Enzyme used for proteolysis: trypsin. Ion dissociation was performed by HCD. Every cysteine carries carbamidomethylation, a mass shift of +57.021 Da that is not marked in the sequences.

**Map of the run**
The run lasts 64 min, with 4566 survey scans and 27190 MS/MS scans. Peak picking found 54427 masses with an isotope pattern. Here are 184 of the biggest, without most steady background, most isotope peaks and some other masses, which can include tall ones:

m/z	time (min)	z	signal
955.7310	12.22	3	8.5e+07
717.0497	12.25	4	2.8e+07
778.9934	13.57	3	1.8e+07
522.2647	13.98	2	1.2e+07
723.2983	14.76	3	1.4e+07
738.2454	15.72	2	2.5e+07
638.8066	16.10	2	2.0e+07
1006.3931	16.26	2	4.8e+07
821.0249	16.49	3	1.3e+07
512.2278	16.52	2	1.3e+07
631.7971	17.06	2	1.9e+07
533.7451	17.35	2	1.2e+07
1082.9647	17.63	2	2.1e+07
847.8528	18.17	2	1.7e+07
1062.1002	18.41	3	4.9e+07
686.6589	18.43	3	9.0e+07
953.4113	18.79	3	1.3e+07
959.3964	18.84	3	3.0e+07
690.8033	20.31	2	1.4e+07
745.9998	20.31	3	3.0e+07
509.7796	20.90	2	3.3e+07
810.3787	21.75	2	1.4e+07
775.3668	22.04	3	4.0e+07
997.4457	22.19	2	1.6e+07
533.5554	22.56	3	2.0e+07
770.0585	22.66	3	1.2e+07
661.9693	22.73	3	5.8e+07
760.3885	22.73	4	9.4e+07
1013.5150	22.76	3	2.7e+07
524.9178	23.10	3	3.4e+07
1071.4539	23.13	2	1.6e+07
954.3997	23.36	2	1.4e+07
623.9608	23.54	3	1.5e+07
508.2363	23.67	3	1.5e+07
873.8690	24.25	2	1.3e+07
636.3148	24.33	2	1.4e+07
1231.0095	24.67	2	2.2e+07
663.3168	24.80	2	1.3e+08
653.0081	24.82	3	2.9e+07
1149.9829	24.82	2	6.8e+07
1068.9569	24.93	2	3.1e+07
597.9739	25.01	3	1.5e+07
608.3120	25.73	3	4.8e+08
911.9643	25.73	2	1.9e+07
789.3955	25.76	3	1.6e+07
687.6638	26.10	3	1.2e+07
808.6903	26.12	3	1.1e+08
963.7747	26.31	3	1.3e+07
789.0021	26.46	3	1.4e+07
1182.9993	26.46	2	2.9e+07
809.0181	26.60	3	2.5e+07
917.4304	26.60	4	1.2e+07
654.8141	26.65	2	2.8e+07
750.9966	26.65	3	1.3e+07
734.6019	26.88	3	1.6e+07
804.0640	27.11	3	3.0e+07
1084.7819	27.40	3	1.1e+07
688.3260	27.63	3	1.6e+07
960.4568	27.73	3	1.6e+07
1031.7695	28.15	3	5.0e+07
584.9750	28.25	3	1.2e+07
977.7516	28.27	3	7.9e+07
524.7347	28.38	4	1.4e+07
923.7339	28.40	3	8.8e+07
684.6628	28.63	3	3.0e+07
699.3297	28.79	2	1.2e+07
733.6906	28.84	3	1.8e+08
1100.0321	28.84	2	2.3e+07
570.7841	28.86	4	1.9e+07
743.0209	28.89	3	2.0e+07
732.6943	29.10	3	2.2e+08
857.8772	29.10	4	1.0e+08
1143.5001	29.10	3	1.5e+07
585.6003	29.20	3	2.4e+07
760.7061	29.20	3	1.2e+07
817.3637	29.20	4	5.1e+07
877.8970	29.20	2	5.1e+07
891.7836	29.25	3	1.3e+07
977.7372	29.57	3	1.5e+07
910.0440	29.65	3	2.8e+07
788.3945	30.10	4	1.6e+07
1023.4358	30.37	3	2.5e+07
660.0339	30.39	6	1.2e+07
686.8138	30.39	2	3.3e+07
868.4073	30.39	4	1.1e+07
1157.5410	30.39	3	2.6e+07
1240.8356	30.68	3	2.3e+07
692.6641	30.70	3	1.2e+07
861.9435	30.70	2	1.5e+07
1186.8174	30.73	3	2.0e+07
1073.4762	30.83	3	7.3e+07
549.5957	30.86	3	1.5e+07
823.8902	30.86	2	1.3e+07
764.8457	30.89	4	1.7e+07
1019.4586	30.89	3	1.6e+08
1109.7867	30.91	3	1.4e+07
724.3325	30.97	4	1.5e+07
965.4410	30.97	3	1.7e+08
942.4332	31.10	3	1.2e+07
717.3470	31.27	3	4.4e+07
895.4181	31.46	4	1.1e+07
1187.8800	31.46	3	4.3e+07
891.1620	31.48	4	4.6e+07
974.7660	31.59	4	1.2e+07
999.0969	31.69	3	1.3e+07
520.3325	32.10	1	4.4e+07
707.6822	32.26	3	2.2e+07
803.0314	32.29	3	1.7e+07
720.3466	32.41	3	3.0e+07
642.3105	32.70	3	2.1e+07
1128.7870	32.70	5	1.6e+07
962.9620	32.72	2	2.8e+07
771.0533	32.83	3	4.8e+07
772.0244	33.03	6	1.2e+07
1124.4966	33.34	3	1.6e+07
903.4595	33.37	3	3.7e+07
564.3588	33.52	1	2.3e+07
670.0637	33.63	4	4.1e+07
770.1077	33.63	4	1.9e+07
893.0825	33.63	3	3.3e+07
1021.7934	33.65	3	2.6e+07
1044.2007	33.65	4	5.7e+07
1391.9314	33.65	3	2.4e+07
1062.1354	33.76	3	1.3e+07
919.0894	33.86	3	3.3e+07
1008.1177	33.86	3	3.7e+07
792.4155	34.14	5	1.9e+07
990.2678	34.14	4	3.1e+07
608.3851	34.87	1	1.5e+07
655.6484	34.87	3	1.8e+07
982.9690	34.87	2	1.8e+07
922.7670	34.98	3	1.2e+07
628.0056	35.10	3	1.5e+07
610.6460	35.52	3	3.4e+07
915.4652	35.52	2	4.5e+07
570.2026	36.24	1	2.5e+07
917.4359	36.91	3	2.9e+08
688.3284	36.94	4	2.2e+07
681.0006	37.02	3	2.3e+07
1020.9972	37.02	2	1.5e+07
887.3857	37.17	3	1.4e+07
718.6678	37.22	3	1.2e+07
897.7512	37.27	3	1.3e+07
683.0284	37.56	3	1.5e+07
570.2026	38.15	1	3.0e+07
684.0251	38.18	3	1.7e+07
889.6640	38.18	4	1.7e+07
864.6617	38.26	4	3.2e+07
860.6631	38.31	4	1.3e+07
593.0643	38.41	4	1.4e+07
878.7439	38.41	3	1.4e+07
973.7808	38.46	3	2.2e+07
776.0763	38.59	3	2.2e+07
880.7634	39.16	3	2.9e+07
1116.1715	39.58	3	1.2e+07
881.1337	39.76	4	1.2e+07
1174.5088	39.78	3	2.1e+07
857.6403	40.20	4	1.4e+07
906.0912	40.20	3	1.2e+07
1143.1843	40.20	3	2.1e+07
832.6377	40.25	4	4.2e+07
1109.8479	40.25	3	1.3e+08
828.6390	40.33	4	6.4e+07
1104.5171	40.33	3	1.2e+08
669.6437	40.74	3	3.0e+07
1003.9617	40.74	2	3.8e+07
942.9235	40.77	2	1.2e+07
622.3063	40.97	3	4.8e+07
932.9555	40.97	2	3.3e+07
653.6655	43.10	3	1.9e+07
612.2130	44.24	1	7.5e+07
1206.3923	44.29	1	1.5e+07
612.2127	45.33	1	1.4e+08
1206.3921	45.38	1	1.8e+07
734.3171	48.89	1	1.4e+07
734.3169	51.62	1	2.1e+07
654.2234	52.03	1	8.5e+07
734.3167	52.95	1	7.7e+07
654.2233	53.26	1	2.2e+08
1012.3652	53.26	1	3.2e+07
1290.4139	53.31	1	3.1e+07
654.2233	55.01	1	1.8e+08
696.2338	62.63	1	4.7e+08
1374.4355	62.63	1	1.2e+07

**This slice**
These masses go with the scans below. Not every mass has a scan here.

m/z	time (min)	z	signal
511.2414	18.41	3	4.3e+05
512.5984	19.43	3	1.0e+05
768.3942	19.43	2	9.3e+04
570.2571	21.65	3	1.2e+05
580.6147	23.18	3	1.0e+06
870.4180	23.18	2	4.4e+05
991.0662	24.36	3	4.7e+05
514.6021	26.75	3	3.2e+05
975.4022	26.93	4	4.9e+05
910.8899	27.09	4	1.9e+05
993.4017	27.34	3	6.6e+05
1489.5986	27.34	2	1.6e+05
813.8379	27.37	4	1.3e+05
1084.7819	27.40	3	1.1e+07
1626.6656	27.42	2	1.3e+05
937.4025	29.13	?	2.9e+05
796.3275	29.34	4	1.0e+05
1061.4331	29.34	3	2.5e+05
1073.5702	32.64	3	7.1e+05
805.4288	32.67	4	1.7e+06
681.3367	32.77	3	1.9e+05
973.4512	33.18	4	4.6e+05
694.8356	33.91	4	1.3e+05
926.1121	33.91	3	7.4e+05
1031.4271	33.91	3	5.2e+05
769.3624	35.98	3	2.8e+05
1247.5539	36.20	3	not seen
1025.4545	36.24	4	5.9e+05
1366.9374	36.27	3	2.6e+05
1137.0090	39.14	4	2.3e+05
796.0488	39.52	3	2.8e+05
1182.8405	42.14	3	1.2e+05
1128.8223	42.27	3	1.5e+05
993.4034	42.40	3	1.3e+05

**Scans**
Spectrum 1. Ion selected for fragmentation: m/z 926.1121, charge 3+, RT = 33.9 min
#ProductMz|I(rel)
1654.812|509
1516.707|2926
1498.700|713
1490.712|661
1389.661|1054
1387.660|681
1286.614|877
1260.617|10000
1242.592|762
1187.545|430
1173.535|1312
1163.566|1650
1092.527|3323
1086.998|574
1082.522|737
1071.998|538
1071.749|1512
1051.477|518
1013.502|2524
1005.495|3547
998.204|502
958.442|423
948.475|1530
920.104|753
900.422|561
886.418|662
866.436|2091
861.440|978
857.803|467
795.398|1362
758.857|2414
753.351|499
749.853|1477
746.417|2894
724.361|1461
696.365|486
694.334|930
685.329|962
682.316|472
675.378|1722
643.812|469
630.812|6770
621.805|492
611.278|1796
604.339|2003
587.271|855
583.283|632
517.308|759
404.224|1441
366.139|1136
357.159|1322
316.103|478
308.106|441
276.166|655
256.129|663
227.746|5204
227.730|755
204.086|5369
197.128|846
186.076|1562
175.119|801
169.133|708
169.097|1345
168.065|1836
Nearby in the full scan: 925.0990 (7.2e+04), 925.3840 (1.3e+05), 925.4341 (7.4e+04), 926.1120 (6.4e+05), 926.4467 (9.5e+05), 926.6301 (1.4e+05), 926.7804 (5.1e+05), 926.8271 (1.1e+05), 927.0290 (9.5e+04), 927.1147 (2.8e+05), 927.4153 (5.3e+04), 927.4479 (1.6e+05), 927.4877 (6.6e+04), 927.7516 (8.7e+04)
Fragment assignments: y1 175.119, y2 276.166, y3 404.224, y4 517.308, y5 604.339, y6 675.378, y7 746.417, y8 861.440, y9 948.475, y10 1005.495, y11 1092.527, y12 1163.566, y13 1260.617, y13++ 630.812, y14 1389.661, y15 1490.712, b6 611.278, b7 724.361, b8 795.398, b9 866.436, b10 1013.502, b11 1173.535, b11++ 587.271, b12 1286.614, b12++ 643.812, b13 1387.660, b13++ 694.334, b14 1516.707, b14++ 758.857, b17++ 886.418, b19++ 958.442, b21++ 1051.477, b22++ 1086.998, y13-H2O++ 621.805, b13-H2O++ 685.329, b14-H2O 1498.700, b14-H2O++ 749.853, a6 583.283, a7 696.365, parent-H2O+++ 920.104, internal PA 169.097, internal PAS 256.129, internal FC 308.106
Peptide: LSSGEHIAAFCLTEPASGSDAASIQTR - confident

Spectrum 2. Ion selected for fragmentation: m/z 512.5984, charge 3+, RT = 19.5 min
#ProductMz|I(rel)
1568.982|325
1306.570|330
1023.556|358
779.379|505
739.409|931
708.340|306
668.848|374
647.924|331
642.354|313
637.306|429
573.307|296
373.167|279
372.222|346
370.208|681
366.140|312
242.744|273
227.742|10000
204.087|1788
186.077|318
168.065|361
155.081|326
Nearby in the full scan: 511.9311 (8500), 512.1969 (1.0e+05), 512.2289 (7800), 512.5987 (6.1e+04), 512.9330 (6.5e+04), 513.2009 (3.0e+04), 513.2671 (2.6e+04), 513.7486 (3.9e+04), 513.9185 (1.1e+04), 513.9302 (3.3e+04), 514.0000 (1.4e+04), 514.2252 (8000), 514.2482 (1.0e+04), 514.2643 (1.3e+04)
Fragment assignments: y4 372.222, y7 642.354, y8 739.409, y8++ 370.208, y14++ 668.848, b8-H2O 779.379
Peptide: QAPTPSQSPAAQGPAK - fairly confident

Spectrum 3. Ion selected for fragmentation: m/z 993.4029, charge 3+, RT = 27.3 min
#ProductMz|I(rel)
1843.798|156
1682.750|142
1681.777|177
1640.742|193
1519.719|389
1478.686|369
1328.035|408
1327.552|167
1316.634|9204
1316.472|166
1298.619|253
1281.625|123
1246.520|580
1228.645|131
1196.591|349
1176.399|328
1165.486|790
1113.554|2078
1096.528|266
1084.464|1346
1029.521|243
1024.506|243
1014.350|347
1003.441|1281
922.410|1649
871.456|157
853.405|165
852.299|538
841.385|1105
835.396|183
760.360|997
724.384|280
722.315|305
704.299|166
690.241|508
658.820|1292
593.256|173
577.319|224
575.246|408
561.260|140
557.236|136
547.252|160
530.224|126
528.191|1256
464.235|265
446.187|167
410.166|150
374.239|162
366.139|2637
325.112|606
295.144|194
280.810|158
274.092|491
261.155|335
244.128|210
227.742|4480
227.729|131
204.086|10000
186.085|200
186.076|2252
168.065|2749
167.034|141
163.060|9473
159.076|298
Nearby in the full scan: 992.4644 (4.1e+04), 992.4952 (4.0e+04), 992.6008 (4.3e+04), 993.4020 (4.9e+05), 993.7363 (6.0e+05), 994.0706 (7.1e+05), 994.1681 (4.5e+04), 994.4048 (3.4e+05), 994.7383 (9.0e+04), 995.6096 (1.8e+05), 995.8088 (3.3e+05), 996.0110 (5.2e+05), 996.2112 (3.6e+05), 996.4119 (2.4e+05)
Fragment assignments: y2 261.155, y3 374.239, b2 159.076, b5 446.187, b6 593.256, b8 853.405, y2-NH3 244.128, b6-H2O 575.246, b7-H2O 722.315, b8-H2O 835.396, HexNAc-2H2O 168.065, HexNAc-H2O 186.076, HexNAc 204.086, HexHexNAc 366.139, Hex2HexNAc 528.191, Y3+++ 561.260, Y1++ 658.820, Y2++ 760.360, Y3++ 841.385, Y4++ 922.410, Y5++ 1003.441, Y0 1113.554, Y1 1316.634, Y2 1519.719, Y3 1681.777, internal FF 295.144
Peptide: SAEGTFFIN[+1864.6342]K - fairly confident

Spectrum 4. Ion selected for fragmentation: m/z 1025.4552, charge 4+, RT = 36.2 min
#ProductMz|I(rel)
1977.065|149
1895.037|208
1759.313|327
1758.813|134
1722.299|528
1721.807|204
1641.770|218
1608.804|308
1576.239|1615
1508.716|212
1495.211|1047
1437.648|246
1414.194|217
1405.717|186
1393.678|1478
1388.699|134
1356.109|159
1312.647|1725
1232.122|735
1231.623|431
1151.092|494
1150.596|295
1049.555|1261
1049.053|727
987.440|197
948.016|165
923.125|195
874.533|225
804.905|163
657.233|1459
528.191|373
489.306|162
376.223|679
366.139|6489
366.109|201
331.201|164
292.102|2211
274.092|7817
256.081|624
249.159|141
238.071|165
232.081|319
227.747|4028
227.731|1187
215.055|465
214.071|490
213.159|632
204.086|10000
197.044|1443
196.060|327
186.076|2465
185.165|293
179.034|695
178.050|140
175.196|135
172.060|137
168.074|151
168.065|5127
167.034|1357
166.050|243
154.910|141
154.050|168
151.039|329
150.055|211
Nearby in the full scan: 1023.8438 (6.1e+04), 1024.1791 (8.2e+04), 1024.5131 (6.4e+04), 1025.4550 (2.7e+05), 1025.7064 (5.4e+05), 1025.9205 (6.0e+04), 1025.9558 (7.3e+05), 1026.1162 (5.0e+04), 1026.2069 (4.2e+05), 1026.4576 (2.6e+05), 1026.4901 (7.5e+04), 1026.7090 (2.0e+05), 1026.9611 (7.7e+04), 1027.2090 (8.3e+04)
Fragment assignments: y12 1405.717, b2 213.159, b3 376.223, b4 489.306, y12-NH3 1388.699, a2 185.165, HexNAc-2H2O 168.065, HexNAc-H2O 186.076, HexNAc 204.086, NeuAc-H2O 274.092, NeuAc 292.102, HexHexNAc 366.139, Hex2HexNAc 528.191, HexHexNAcNeuAc 657.233, Y1++ 1049.053, Y2++ 1150.596, Y3++ 1231.623, Y4++ 1312.647, Y5++ 1393.678, Y1++ 13C 1049.555, Y2++ 13C 1151.092, Y3++ 13C 1232.122
Peptide: VLYLPAYN[+2204.7724]CTLRPVSK - fairly confident

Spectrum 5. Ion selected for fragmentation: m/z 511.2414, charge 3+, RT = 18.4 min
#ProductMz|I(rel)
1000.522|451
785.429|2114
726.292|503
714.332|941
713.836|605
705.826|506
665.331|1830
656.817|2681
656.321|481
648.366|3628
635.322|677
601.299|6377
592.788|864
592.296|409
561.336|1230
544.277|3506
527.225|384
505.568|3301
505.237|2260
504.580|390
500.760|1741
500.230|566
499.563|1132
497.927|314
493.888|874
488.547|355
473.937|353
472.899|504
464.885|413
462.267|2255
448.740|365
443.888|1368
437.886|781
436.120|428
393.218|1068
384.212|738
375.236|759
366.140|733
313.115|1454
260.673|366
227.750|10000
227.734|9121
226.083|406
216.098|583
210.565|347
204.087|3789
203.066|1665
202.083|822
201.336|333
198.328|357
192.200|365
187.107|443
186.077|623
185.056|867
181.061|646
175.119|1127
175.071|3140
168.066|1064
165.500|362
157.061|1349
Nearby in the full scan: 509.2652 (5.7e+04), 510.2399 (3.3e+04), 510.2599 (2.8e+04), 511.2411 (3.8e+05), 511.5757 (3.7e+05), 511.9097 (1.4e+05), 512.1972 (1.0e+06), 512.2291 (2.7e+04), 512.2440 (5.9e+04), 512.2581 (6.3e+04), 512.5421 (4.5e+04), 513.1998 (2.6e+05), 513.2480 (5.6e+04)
Fragment assignments: y1 175.119, y3 375.236, y4 462.267, y5 561.336, y6 648.366, y7 785.429, y7++ 393.218, y9 1000.522, y9++ 500.760, y10++ 544.277, y11++ 601.299, y12++ 665.331, y12+++ 443.888, y13+++ 472.899, b2 203.066, y7-H2O++ 384.212, y11-H2O++ 592.296, y11-NH3++ 592.788, y12-H2O++ 656.321, y12-NH3++ 656.817, b2-H2O 185.056, b3-H2O 313.115, a2 175.071, parent-H2O+++ 505.237, parent-NH3+++ 505.568, internal SV 187.107, internal NS 202.083, internal SQ 216.098
Peptide: DSQNSSQHSVSSLR - confident

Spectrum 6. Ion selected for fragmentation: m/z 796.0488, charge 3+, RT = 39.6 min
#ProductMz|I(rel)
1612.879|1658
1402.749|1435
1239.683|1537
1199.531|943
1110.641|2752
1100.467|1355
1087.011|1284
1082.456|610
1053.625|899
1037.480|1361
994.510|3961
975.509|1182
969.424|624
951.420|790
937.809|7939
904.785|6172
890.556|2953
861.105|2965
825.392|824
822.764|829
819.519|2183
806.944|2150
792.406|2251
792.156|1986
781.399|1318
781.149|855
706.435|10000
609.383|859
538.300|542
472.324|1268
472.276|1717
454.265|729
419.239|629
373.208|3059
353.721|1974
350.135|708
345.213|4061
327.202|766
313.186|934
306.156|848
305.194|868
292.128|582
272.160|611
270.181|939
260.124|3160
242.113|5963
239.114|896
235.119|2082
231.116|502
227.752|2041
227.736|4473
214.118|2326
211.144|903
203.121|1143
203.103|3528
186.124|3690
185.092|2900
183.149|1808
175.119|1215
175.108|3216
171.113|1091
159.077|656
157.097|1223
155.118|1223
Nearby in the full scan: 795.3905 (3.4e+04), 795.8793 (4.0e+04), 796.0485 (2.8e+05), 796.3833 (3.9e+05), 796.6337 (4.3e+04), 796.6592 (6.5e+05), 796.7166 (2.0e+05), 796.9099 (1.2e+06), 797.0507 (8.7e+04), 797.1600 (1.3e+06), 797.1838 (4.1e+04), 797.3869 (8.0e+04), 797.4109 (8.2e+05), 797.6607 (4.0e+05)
Fragment assignments: y7 825.392, y18++ 1037.480, y19++ 1087.011, b2 214.118, b3 313.186, a2 186.124
Peptide: NVVFIDMGHSAYQVSVCAFNK - tentative
Probable second peptide in the scan: TTGIVMDSGDGVTHTVPIYEGYALPHAILR, 4+, precursor 796.66. Ions: y1 175.119, b2 203.103, b3 260.124, b4 373.208, b5 472.276, y4 472.324, y5 609.383, y6 706.435, y7 819.519, y8 890.556, y9 1053.625, y10 1110.641, y11 1239.683, y12 1402.749, y14 1612.879

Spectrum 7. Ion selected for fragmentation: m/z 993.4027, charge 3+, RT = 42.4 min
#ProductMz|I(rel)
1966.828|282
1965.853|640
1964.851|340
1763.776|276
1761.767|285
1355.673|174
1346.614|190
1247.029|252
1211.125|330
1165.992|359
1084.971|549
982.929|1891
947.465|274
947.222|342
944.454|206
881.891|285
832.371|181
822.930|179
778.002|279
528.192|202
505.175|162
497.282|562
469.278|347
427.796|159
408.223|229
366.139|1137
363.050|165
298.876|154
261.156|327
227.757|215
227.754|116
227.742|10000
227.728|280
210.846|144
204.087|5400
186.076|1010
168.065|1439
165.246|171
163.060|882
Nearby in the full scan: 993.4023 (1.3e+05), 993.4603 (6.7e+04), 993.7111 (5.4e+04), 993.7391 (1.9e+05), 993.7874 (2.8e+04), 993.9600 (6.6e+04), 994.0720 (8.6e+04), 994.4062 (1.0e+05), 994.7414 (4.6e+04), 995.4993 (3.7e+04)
Fragment assignments: y2 261.156, y3 408.223, y7 944.454, HexNAc-2H2O 168.065, HexNAc-H2O 186.076, HexNAc 204.087, HexHexNAc 366.139, Hex2HexNAc 528.192, Y1++ 982.929, Y0 1761.767, Y1 1964.851, Y1 13C 1965.853
Peptide: ACN[+1216.4229]ATNWIEYMFNK - fairly confident

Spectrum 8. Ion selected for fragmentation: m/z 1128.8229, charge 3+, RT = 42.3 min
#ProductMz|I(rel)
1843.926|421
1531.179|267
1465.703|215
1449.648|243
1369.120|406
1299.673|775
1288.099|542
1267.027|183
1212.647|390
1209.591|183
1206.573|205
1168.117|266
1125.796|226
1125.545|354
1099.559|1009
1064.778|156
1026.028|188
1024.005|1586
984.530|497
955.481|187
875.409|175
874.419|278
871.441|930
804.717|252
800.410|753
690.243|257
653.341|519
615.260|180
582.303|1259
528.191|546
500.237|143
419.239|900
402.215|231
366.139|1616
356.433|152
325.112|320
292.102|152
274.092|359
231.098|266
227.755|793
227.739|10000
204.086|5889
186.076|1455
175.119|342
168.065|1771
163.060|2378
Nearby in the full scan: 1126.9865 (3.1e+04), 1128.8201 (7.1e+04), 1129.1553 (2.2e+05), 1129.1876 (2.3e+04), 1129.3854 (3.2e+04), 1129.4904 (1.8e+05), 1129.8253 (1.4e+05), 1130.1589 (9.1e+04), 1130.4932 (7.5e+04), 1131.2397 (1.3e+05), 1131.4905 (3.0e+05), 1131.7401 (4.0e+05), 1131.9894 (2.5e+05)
Fragment assignments: y1 175.119, y3 419.239, y4 582.303, y5 653.341, y6 800.410, y7 871.441, y8 984.530, y9 1099.559, y10 1212.647, y11 1299.673, b2 231.098, y3-NH3 402.215, b6-NH3 615.260, b9-H2O 955.481, HexNAc-2H2O 168.065, HexNAc-H2O 186.076, HexNAc 204.086, HexHexNAc 366.139, Hex2HexNAc 528.191, Y3+++ 804.717, Y1++ 1024.005, Y2++ 1125.545, Y3++ 1206.573, Y0 1843.926
Peptide: TESNLSIDIAFAYPFR carrying about 1541 Da of N-glycan of unsettled composition - fairly confident

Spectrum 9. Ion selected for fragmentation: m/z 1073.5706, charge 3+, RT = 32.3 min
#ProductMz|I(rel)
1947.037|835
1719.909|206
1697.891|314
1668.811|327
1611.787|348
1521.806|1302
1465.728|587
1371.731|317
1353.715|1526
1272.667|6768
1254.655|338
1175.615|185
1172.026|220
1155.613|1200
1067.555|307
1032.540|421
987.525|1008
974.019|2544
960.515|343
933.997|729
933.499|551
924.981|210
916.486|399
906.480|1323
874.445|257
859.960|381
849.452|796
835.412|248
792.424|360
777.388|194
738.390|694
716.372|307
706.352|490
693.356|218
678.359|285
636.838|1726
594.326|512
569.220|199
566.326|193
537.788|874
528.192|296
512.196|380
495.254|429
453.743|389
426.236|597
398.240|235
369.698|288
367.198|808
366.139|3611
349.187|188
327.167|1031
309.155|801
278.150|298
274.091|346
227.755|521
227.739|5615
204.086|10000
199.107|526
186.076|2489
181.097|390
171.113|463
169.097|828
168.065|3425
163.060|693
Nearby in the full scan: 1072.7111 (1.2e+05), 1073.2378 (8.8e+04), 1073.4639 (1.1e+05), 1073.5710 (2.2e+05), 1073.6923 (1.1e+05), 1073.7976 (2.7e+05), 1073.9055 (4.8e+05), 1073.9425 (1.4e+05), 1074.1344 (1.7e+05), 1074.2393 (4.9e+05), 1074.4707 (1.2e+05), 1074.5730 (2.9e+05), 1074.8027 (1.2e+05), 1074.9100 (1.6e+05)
Fragment assignments: y8 738.390, y8++ 369.698, y10 906.480, y10++ 453.743, y12++ 537.788, y13 1175.615, y14 1272.667, y14++ 636.838, y15 1371.731, y18 1697.891, y18++ 849.452, y20++ 933.499, y22++ 1032.540, b2 169.097, b10 916.486, b11 987.525, b13 1155.613, b15 1353.715, b17 1521.806, b19 1719.909, b21 1947.037, y14-H2O 1254.655, y20-NH3++ 924.981, internal GPGP 309.155, internal PTQ 327.167, internal PAPT 367.198, internal PTQV 426.236, internal PAPTQ 495.254, internal PAPTQV 594.326, y20++ 13C 933.997
Peptide: APLPPSGPAQAPAPTPAPTQVPTPAPAPASGPGPR - fairly confident

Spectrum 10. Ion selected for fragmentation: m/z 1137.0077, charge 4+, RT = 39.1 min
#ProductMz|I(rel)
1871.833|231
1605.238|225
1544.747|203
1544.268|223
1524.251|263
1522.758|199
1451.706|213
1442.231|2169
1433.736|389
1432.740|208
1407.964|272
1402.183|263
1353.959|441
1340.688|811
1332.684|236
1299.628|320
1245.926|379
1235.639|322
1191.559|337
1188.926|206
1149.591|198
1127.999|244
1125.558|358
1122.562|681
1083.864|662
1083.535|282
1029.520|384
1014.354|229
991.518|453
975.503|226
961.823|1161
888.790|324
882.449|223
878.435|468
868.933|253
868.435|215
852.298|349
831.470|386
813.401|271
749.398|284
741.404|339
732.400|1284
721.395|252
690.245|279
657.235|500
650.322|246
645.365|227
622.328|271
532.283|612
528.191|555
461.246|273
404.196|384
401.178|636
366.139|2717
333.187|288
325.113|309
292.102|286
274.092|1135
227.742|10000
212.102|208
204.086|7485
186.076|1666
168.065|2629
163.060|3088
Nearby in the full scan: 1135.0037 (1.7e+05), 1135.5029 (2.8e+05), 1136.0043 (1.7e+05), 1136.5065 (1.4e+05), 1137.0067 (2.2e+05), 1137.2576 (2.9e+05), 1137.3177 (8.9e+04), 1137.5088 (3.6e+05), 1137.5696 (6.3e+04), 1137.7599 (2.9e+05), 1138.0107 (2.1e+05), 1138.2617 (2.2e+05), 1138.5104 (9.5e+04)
Fragment assignments: y3 333.187, y4 461.246, y5 532.283, y6 645.365, y7 732.400, y8 831.470, b7 650.322, b8 749.398, b9 878.435, b10 991.518, b11 1122.562, b12 1235.639, b14 1451.706, b17++ 868.435, y13-H2O 1340.688, a7 622.328, a8 721.395, HexNAc-2H2O 168.065, HexNAc-H2O 186.076, HexNAc 204.086, HexHexNAc 366.139, Hex2HexNAc 528.191, Y1+++ 961.823, Y2+++ 1029.520, Y3+++ 1083.535, Y5+++ 1191.559, Y1++ 1442.231, b17++ 13C 868.933, Y3+++ 13C 1083.864
Peptide: LGDGLGHVELMLSEGQVNVSIAQTGR plus an N-glycan near 1865 Da; its composition is open - fairly confident

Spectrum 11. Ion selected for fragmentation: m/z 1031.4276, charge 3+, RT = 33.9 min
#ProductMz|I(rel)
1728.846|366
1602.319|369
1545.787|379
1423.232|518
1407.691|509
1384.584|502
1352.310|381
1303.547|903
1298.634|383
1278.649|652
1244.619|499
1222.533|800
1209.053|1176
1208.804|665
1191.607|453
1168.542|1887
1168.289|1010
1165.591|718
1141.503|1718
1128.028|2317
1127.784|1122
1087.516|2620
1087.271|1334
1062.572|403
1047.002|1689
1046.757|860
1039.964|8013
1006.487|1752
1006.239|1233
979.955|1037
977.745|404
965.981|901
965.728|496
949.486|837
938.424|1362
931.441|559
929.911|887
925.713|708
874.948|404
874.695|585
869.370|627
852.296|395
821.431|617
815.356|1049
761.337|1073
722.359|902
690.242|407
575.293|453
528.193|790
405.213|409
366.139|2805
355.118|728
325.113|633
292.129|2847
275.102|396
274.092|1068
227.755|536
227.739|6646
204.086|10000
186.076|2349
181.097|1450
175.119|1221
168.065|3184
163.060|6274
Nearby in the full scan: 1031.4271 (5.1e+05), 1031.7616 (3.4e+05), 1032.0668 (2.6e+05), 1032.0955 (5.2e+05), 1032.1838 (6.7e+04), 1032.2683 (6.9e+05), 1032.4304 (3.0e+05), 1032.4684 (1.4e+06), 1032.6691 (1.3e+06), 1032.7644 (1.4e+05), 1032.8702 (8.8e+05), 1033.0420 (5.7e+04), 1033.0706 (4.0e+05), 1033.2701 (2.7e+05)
Fragment assignments: y1 175.119, y4 575.293, y5 722.359, y6 821.431, y7 949.486, y8 1062.572, y9 1191.607, y10 1278.649, y11 1407.691, b3 355.118, HexNAc-2H2O 168.065, HexNAc-H2O 186.076, HexNAc 204.086, HexHexNAc 366.139, Hex2HexNAc 528.193, Y2+++ 761.337, Y3+++ 815.356, Y4+++ 869.370, Y0++ 938.424, Y1++ 1039.964, Y2++ 1141.503, Y3++ 1222.533, Y4++ 1303.547, Y5++ 1384.584
Peptide: CGHNESELQVFWVDR plus an N-glycan near 1216 Da; its composition is open - fairly confident

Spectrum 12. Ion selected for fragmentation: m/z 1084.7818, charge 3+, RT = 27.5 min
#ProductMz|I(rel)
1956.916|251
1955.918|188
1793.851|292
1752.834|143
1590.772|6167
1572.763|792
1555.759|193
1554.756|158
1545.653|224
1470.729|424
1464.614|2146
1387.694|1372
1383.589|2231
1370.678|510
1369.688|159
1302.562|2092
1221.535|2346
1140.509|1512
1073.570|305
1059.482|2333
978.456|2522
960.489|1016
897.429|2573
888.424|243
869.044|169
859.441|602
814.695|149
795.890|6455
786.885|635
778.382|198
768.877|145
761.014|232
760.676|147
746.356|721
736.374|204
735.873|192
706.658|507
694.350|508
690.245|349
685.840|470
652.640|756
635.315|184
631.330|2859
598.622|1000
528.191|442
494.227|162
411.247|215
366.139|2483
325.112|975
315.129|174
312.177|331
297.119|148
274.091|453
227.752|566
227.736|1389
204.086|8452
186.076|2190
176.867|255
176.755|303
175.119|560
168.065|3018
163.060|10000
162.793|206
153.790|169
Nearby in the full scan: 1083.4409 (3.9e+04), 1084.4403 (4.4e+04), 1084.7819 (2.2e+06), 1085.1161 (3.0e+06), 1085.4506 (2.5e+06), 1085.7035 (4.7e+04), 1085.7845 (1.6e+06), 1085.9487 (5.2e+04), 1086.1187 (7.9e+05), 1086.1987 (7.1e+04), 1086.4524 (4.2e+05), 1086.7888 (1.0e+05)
Fragment assignments: y1 175.119, y2 312.177, y3 411.247, y5 631.330, y6 746.356, y7 859.441, y8 960.489, y9 1073.570, b3 315.129, b3-H2O 297.119, HexNAc-2H2O 168.065, HexNAc-H2O 186.076, HexNAc 204.086, HexHexNAc 366.139, Hex2HexNAc 528.191, Y2+++ 598.622, Y3+++ 652.640, Y0++ 694.350, Y4+++ 706.658, Y5+++ 760.676, Y1++ 795.890, Y2++ 897.429, Y3++ 978.456, Y5++ 1140.509, Y0 1387.694, Y1 1590.772, Y2 1793.851, Y3 1955.918, Y5+++ 13C 761.014, Y3 13C 1956.916
Peptide: EANLTLDGYVHR carrying about 1865 Da of N-glycan of unsettled composition - fairly confident

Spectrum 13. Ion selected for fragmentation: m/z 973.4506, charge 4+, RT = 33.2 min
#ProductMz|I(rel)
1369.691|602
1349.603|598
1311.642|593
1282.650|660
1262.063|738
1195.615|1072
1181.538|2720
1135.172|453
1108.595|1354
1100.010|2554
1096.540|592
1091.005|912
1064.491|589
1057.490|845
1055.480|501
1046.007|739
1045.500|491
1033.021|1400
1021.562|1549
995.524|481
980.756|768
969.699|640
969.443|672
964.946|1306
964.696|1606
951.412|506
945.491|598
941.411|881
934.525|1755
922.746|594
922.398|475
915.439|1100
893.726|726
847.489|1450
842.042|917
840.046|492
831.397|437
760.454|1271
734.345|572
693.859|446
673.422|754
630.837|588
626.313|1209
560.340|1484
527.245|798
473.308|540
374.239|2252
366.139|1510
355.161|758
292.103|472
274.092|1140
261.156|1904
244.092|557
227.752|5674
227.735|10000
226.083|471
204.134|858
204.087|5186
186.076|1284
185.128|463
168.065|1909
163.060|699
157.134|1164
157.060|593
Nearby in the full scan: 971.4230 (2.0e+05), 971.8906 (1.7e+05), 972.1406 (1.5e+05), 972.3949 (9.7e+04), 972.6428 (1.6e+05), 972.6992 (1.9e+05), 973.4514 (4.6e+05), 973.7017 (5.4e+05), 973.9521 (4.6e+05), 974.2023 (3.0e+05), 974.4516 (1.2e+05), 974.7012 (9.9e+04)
Fragment assignments: y2 204.134, y3 261.156, y4 374.239, y5 473.308, y6 560.340, y7 673.422, y8 760.454, y9 847.489, y10 934.525, y11 1021.562, y12 1108.595, y13 1195.615, y14 1282.650, y15 1369.691, b2 185.128, b11 1096.540, b14 1311.642, b22++ 1064.491, b23++ 1100.010, b24++ 1181.538, b22-H2O++ 1055.480, b23-H2O++ 1091.005, a2 157.134
Peptide: ALEAAASHTLMGSAPDHPAPDSAYCSSSSSSSSLSVLGGK - confident

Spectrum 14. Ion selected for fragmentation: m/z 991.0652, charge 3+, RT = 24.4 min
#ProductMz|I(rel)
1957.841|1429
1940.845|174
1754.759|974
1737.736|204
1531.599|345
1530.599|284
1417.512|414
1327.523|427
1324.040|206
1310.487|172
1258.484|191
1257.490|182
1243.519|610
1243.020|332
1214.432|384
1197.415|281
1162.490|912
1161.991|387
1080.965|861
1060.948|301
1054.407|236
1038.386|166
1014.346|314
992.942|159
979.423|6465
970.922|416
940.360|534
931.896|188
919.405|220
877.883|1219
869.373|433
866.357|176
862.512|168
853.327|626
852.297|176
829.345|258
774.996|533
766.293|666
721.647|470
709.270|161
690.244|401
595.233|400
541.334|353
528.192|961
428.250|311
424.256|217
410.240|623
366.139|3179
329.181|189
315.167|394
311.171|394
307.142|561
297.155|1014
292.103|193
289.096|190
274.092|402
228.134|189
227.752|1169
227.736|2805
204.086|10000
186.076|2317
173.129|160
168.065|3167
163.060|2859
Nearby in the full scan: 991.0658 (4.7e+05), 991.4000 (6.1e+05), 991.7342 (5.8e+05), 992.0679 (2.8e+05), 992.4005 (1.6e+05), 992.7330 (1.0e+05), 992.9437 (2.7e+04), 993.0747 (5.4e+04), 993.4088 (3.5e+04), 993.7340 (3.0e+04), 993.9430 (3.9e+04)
Fragment assignments: y2 307.142, y4 595.233, y5 709.270, y6 766.293, y7 853.327, y8 940.360, y9 1054.407, y10 1214.432, y11 1327.523, b3 228.134, b4 315.167, b5 428.250, b6 541.334, y10-NH3 1197.415, y11-NH3 1310.487, b4-H2O 297.155, b5-H2O 410.240, HexNAc-2H2O 168.065, HexNAc-H2O 186.076, HexNAc 204.086, HexHexNAc 366.139, Hex2HexNAc 528.192, Y3+++ 774.996, Y0++ 877.883, Y1++ 979.423, Y2++ 1080.965, Y3++ 1161.991, Y4++ 1243.020, Y5++ 1324.040, Y0 1754.759, Y1 1957.841, internal CQ 289.096, Y3++ 13C 1162.490, Y4++ 13C 1243.519
Peptide: GAVSILCNSSGNCQCK carrying about 1216 Da of N-glycan of unsettled composition - fairly confident

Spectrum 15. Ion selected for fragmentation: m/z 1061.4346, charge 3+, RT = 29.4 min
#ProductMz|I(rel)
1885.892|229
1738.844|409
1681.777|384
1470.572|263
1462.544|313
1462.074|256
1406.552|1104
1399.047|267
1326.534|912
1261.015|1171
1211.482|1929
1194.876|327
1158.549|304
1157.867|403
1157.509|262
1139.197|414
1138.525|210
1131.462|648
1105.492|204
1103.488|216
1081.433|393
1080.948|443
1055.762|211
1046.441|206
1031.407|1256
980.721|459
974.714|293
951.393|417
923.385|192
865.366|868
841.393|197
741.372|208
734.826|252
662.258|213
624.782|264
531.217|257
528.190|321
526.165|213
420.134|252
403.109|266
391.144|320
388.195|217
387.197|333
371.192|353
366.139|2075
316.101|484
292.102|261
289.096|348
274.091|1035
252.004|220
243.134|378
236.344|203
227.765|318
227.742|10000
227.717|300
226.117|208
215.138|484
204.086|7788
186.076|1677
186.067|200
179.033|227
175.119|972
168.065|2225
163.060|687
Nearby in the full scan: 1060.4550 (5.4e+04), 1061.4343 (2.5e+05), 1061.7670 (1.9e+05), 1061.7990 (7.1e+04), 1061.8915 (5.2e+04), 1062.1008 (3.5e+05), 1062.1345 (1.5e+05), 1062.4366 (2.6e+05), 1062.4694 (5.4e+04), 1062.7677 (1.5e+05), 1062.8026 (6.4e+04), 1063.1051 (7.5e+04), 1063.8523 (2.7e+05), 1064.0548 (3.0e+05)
Fragment assignments: y1 175.119, y3 387.197, y12++ 624.782, y14++ 734.826, y16++ 865.366, y18++ 951.393, y19++ 1031.407, y20++ 1080.948, y21++ 1131.462, y22++ 1211.482, y23++ 1261.015, y24++ 1326.534, y25++ 1406.552, y26++ 1470.572, y26+++ 980.721, b2 243.134, b3 371.192, b4 531.217, b5 662.258, y26-NH3++ 1462.074, a2 215.138, parent-NH3+++ 1055.762, internal SSGR 388.195, internal CMV 391.144, internal QCM 420.134
Peptide: LEQCMVCTVCGDCTGYGASCVSSGRPDR - confident

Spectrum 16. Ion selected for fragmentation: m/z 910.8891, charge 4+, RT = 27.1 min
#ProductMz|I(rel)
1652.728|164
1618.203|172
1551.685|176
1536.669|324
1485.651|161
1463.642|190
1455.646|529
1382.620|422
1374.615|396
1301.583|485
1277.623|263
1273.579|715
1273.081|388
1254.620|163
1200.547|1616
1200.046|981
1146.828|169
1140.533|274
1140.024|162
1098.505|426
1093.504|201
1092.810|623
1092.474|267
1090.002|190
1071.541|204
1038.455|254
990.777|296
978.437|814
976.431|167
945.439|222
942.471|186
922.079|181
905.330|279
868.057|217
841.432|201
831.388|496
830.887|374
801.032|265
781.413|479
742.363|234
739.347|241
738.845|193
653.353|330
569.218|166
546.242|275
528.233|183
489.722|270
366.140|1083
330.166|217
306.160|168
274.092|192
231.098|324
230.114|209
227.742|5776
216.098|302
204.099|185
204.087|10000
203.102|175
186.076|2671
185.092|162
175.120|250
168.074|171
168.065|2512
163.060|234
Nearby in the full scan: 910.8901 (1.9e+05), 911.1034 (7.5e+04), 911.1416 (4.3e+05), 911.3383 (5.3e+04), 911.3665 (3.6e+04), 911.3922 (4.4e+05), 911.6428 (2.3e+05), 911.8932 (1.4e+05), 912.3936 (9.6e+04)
Fragment assignments: y1 175.120, y2 306.160, y5 653.353, y6 781.413, y10 1277.623, y12 1551.685, y13 1652.728, b2 216.098, HexNAc-2H2O 168.065, HexNAc-H2O 186.076, HexNAc 204.087, HexHexNAc 366.140, Y2+++ 868.057, Y3+++ 922.079, Y0++ 1098.505, Y1++ 1200.046, Y1+Fuc++ 1273.081, Y2++ 1301.583, Y2+Fuc++ 1374.615, Y3++ 1382.620, Y4++ 1463.642, internal QT 230.114, Y1++ 13C 1200.547, Y1+Fuc++ 13C 1273.579
Peptide: SQTNLTNCPFHDQPHLMR, glycosylated (about 1445 Da of glycan, composition uncertain) - fairly confident

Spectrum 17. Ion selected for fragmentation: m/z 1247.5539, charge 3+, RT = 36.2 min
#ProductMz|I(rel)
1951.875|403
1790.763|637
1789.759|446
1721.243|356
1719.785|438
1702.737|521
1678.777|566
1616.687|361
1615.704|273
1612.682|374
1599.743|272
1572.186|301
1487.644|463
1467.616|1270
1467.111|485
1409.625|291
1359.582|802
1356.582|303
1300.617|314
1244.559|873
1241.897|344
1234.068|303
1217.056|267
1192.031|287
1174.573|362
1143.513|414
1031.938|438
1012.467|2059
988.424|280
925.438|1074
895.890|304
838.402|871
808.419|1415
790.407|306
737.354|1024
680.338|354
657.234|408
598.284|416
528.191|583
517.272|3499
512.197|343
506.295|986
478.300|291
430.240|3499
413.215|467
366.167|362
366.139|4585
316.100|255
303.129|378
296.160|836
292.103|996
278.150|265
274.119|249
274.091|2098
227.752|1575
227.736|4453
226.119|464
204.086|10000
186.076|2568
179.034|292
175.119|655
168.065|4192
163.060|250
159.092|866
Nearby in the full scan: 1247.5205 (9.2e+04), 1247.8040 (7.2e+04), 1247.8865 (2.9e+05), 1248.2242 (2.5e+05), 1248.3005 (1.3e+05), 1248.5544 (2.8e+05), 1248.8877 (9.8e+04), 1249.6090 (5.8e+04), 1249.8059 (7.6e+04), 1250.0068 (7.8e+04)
Fragment assignments: y1 175.119, y4 430.240, y5 517.272, y6 680.338, y7 737.354, y8 838.402, y9 925.438, y10 1012.467, y11 1143.513, y12 1244.559, y13 1359.582, y14 1487.644, y15 1615.704, y16 1702.737, y17 1789.759, y18++ 988.424, y19++ 1031.938, y27++ 1467.111, y29++ 1572.186, y32++ 1719.785, b3 303.129, b6 598.284, b8 808.419, b16 1678.777, b18 1951.875, y4-NH3 413.215, b8-H2O 790.407, internal PPT-H2O 278.150, internal PPT 296.160, internal PPTPL 506.295, imm. W 159.092, y27++ 13C 1467.616, y17 13C 1790.763
Peptide: SSQPPTPLPQAQEDAMSWSSQQDTMSSTGYSPGTR - confident

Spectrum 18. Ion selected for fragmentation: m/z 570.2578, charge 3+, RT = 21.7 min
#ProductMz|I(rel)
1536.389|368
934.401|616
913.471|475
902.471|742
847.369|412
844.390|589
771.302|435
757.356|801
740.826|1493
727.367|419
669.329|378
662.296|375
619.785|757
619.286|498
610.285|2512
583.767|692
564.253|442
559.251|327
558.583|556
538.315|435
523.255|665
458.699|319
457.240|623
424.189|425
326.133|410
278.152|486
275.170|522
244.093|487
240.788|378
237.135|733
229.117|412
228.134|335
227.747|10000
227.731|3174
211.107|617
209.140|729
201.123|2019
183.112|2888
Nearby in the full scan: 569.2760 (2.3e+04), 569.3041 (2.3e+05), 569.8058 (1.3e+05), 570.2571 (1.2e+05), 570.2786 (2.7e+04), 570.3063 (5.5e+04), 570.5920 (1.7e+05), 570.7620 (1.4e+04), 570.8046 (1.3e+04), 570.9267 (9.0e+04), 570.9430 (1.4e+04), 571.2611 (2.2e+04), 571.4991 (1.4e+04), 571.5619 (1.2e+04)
Fragment assignments: y2 278.152, y5 523.255, y6 610.285, y7 757.356, y8 844.390, y11++ 583.767, y12++ 619.286, y14++ 740.826, b2 229.117, b2-H2O 211.107, b3-H2O 326.133, b6-H2O 662.296, b8-H2O 847.369, b8-H2O++ 424.189, b9-H2O 934.401, a2 201.123, parent-H2O+++ 564.253, y12++ 13C 619.785
Peptide: EVDQAHGQSFSSSAMK - confident

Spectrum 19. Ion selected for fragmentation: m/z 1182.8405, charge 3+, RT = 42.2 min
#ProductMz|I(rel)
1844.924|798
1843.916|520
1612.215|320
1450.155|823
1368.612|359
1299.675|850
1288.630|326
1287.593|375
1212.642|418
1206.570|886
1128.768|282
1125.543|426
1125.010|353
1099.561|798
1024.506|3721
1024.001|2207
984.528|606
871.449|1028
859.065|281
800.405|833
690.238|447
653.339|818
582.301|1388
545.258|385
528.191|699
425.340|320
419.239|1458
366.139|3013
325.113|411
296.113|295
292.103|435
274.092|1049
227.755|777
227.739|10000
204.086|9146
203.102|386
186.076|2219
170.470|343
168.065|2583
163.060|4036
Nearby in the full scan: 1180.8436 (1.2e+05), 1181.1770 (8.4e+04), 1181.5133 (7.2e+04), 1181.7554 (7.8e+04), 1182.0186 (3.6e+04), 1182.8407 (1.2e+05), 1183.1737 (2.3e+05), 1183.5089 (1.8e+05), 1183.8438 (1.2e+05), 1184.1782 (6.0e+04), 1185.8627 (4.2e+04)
Fragment assignments: y3 419.239, y4 582.301, y5 653.339, y6 800.405, y7 871.449, y8 984.528, y9 1099.561, y10 1212.642, y11 1299.675, b5 545.258, a2 203.102, HexNAc-2H2O 168.065, HexNAc-H2O 186.076, HexNAc 204.086, HexHexNAc 366.139, Hex2HexNAc 528.191, Y1++ 1024.001, Y2++ 1125.543, Y3++ 1206.570, Y4++ 1287.593, Y5++ 1368.612, Y0 1843.916, Y1++ 13C 1024.506, Y0 13C 1844.924
Peptide: TESNLSIDIAFAYPFR carrying about 1703 Da of N-glycan of unsettled composition - fairly confident

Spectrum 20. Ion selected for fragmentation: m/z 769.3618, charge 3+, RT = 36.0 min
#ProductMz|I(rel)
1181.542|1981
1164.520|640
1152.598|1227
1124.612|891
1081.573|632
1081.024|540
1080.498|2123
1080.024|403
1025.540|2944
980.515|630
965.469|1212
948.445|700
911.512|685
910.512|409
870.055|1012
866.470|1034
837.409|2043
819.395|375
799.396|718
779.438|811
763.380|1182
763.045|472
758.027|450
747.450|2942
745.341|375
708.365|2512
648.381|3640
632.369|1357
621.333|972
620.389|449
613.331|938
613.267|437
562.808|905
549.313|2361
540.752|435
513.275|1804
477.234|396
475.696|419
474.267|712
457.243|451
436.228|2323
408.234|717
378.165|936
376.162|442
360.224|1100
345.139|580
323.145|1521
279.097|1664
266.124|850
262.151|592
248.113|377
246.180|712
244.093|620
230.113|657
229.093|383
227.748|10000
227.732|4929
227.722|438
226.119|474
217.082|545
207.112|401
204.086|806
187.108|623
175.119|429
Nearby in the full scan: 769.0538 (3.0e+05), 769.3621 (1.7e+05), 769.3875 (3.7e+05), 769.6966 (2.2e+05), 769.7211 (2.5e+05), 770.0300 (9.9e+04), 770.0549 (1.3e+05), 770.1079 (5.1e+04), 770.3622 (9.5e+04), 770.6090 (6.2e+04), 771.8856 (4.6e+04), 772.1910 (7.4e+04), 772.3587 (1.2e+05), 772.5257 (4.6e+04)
Fragment assignments: y1 175.119, y2 262.151, y6 632.369, y7 779.438, y8 866.470, y9 980.515, y11 1152.598, b2 230.113, b3 345.139
Peptide: TQDSGTYQCIATNSFGTIVSR - fairly confident
Probable second peptide in the scan: GAHGIIVVYDVTDQESFNNVK, 3+, precursor 769.05. Ions: y2 246.180, b3 266.124, b4 323.145, y3 360.224, b5 436.228, y4 474.267, b6 549.313, y5 621.333, b7 648.381, y6 708.365, b8 747.450, y7 837.409, b9 910.512, y8 965.469, b10 1025.540, y9 1080.498, b11 1124.612, y10 1181.542

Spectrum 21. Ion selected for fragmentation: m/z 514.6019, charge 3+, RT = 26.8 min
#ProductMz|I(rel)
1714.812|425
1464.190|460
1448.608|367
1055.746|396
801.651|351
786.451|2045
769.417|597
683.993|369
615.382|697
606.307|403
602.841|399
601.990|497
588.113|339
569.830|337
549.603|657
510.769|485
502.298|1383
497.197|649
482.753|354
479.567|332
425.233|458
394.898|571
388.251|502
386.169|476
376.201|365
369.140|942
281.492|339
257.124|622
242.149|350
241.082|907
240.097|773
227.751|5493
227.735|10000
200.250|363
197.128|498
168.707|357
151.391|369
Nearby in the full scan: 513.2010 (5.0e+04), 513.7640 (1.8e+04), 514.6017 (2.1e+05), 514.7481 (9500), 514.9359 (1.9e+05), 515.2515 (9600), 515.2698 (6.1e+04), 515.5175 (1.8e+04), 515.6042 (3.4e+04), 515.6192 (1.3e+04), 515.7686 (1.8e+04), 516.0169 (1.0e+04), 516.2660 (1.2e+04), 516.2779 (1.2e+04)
Fragment assignments: y3 388.251, y4 502.298, y5 615.382, y7 786.451, y7-NH3 769.417, b2-H2O 241.082, b3-H2O 369.140, b4-H2O 497.197, internal EQQ 386.169
Peptide: EEQQLQGNINQLK - fairly confident

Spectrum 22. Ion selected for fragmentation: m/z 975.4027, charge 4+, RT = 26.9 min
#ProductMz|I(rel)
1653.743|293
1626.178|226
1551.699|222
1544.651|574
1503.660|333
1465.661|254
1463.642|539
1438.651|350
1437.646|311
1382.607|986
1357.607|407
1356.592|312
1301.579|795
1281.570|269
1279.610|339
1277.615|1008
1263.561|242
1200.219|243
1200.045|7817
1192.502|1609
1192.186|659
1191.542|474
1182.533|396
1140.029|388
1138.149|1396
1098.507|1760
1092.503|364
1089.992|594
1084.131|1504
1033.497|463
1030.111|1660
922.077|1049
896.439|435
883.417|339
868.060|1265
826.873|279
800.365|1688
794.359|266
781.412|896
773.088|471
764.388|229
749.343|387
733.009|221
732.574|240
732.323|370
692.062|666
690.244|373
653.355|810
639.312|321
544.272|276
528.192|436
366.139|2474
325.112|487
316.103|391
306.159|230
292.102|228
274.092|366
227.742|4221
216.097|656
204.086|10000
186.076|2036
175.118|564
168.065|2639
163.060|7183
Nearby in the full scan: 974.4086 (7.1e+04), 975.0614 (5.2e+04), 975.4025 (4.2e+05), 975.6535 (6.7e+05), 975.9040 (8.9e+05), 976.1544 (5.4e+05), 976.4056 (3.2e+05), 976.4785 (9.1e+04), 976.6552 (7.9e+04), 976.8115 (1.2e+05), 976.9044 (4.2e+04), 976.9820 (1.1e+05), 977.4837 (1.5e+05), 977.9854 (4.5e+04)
Fragment assignments: y1 175.118, y2 306.159, y5 653.355, y6 781.412, y7 896.439, y8 1033.497, y10 1277.615, y10++ 639.312, y11 1437.646, y12 1551.699, y13++ 826.873, y14++ 883.417, b2 216.097, b5 544.272, y6-NH3 764.388, HexNAc-2H2O 168.065, HexNAc-H2O 186.076, HexNAc 204.086, HexHexNAc 366.139, Hex2HexNAc 528.192, Y4++++ 732.323, Y1+++ 800.365, Y2+++ 868.060, Y3+++ 922.077, Y5+++ 1030.111, Y0++ 1098.507, Y1++ 1200.045, Y2++ 1301.579, Y3++ 1382.607, Y4++ 1463.642, Y5++ 1544.651, Y4++++ 13C 732.574, y11 13C 1438.651
Peptide: SQTNLTNCPFHDQPHLMR with an N-glycan of about 1703 Da, composition not settled - fairly confident

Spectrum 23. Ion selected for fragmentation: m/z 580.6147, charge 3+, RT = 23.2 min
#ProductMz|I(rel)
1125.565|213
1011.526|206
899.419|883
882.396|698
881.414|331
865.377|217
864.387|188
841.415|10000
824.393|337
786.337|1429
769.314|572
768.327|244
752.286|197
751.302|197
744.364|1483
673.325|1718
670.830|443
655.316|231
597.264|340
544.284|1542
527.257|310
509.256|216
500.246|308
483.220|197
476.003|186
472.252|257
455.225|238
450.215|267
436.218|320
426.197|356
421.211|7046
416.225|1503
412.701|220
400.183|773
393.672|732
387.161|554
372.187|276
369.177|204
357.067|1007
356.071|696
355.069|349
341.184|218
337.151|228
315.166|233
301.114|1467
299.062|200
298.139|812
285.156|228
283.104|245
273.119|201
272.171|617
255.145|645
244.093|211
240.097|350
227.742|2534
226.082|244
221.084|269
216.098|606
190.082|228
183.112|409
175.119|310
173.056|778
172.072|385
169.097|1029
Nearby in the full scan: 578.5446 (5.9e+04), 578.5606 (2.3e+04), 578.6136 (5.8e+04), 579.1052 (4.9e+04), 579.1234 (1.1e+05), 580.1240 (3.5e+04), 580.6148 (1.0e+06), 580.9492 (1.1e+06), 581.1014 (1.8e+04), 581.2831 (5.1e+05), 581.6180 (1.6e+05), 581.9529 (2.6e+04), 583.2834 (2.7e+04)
Fragment assignments: y1 175.119, y2 272.171, y4 416.225, y5 544.284, y6 673.325, y7 744.364, y8 841.415, y8++ 421.211, y10 1011.526, y11 1125.565, y13++ 670.830, b2 173.056, b3 301.114, b4 400.183, b8 786.337, b9 899.419, y2-NH3 255.145, y5-NH3 527.257, y6-H2O 655.316, y8-NH3 824.393, y8-NH3++ 412.701, b3-H2O 283.104, b6-H2O 597.264, b8-H2O 768.327, b8-NH3 769.314, b9-H2O 881.414, b9-NH3 882.396, a3 273.119, a4 372.187, internal PA 169.097, internal NG 172.072, internal SQ 216.098, internal DQ 244.093, internal NGL 285.156, internal PAE 298.139, internal QVS 315.166, internal SQNG 387.161, internal PAEQ 426.197, internal PAEQG 483.220
Peptide: GDQVSQNGLPAEQGSPR - confident

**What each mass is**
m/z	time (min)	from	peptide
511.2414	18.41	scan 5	DSQNSSQHSVSSLR
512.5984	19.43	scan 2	QAPTPSQSPAAQGPAK
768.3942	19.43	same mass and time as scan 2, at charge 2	QAPTPSQSPAAQGPAK
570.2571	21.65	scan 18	EVDQAHGQSFSSSAMK
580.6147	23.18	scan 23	GDQVSQNGLPAEQGSPR
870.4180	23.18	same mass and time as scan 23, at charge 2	GDQVSQNGLPAEQGSPR
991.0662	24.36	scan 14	GAVSILCNSSGNCQCK with an N-glycan of about 1216 Da, composition not settled
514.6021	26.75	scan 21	EEQQLQGNINQLK
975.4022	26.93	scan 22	SQTNLTNCPFHDQPHLMR plus an N-glycan near 1703 Da; its composition is open
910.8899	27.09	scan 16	SQTNLTNCPFHDQPHLMR, glycosylated (about 1445 Da of glycan, composition uncertain)
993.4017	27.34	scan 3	SAEGTFFIN[+1864.6342]K
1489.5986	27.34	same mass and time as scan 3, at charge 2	SAEGTFFIN[+1864.6342]K
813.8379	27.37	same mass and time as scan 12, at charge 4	EANLTLDGYVHR plus an N-glycan near 1865 Da; its composition is open
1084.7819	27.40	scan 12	EANLTLDGYVHR with an N-glycan of about 1865 Da, composition not settled
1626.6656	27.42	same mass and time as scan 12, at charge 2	EANLTLDGYVHR, glycosylated (about 1865 Da of glycan, composition uncertain)
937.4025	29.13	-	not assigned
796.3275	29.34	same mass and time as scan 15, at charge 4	LEQCMVCTVCGDCTGYGASCVSSGRPDR
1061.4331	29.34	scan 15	LEQCMVCTVCGDCTGYGASCVSSGRPDR
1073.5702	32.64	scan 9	APLPPSGPAQAPAPTPAPTQVPTPAPAPASGPGPR
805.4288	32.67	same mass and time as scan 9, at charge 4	APLPPSGPAQAPAPTPAPTQVPTPAPAPASGPGPR
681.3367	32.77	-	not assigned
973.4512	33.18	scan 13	ALEAAASHTLMGSAPDHPAPDSAYCSSSSSSSSLSVLGGK
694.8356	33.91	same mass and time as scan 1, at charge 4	LSSGEHIAAFCLTEPASGSDAASIQTR
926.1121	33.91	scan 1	LSSGEHIAAFCLTEPASGSDAASIQTR
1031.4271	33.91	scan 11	CGHNESELQVFWVDR plus an N-glycan near 1216 Da; its composition is open
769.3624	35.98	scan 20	TQDSGTYQCIATNSFGTIVSR
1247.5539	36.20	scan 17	SSQPPTPLPQAQEDAMSWSSQQDTMSSTGYSPGTR
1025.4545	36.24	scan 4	VLYLPAYN[+2204.7724]CTLRPVSK
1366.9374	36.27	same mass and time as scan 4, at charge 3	VLYLPAYN[+2204.7724]CTLRPVSK
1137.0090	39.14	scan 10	LGDGLGHVELMLSEGQVNVSIAQTGR with an N-glycan of about 1865 Da, composition not settled
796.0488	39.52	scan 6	NVVFIDMGHSAYQVSVCAFNK (uncertain)
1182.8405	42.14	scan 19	TESNLSIDIAFAYPFR plus an N-glycan near 1703 Da; its composition is open
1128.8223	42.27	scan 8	TESNLSIDIAFAYPFR with an N-glycan of about 1541 Da, composition not settled
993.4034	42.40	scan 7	ACN[+1216.4229]ATNWIEYMFNK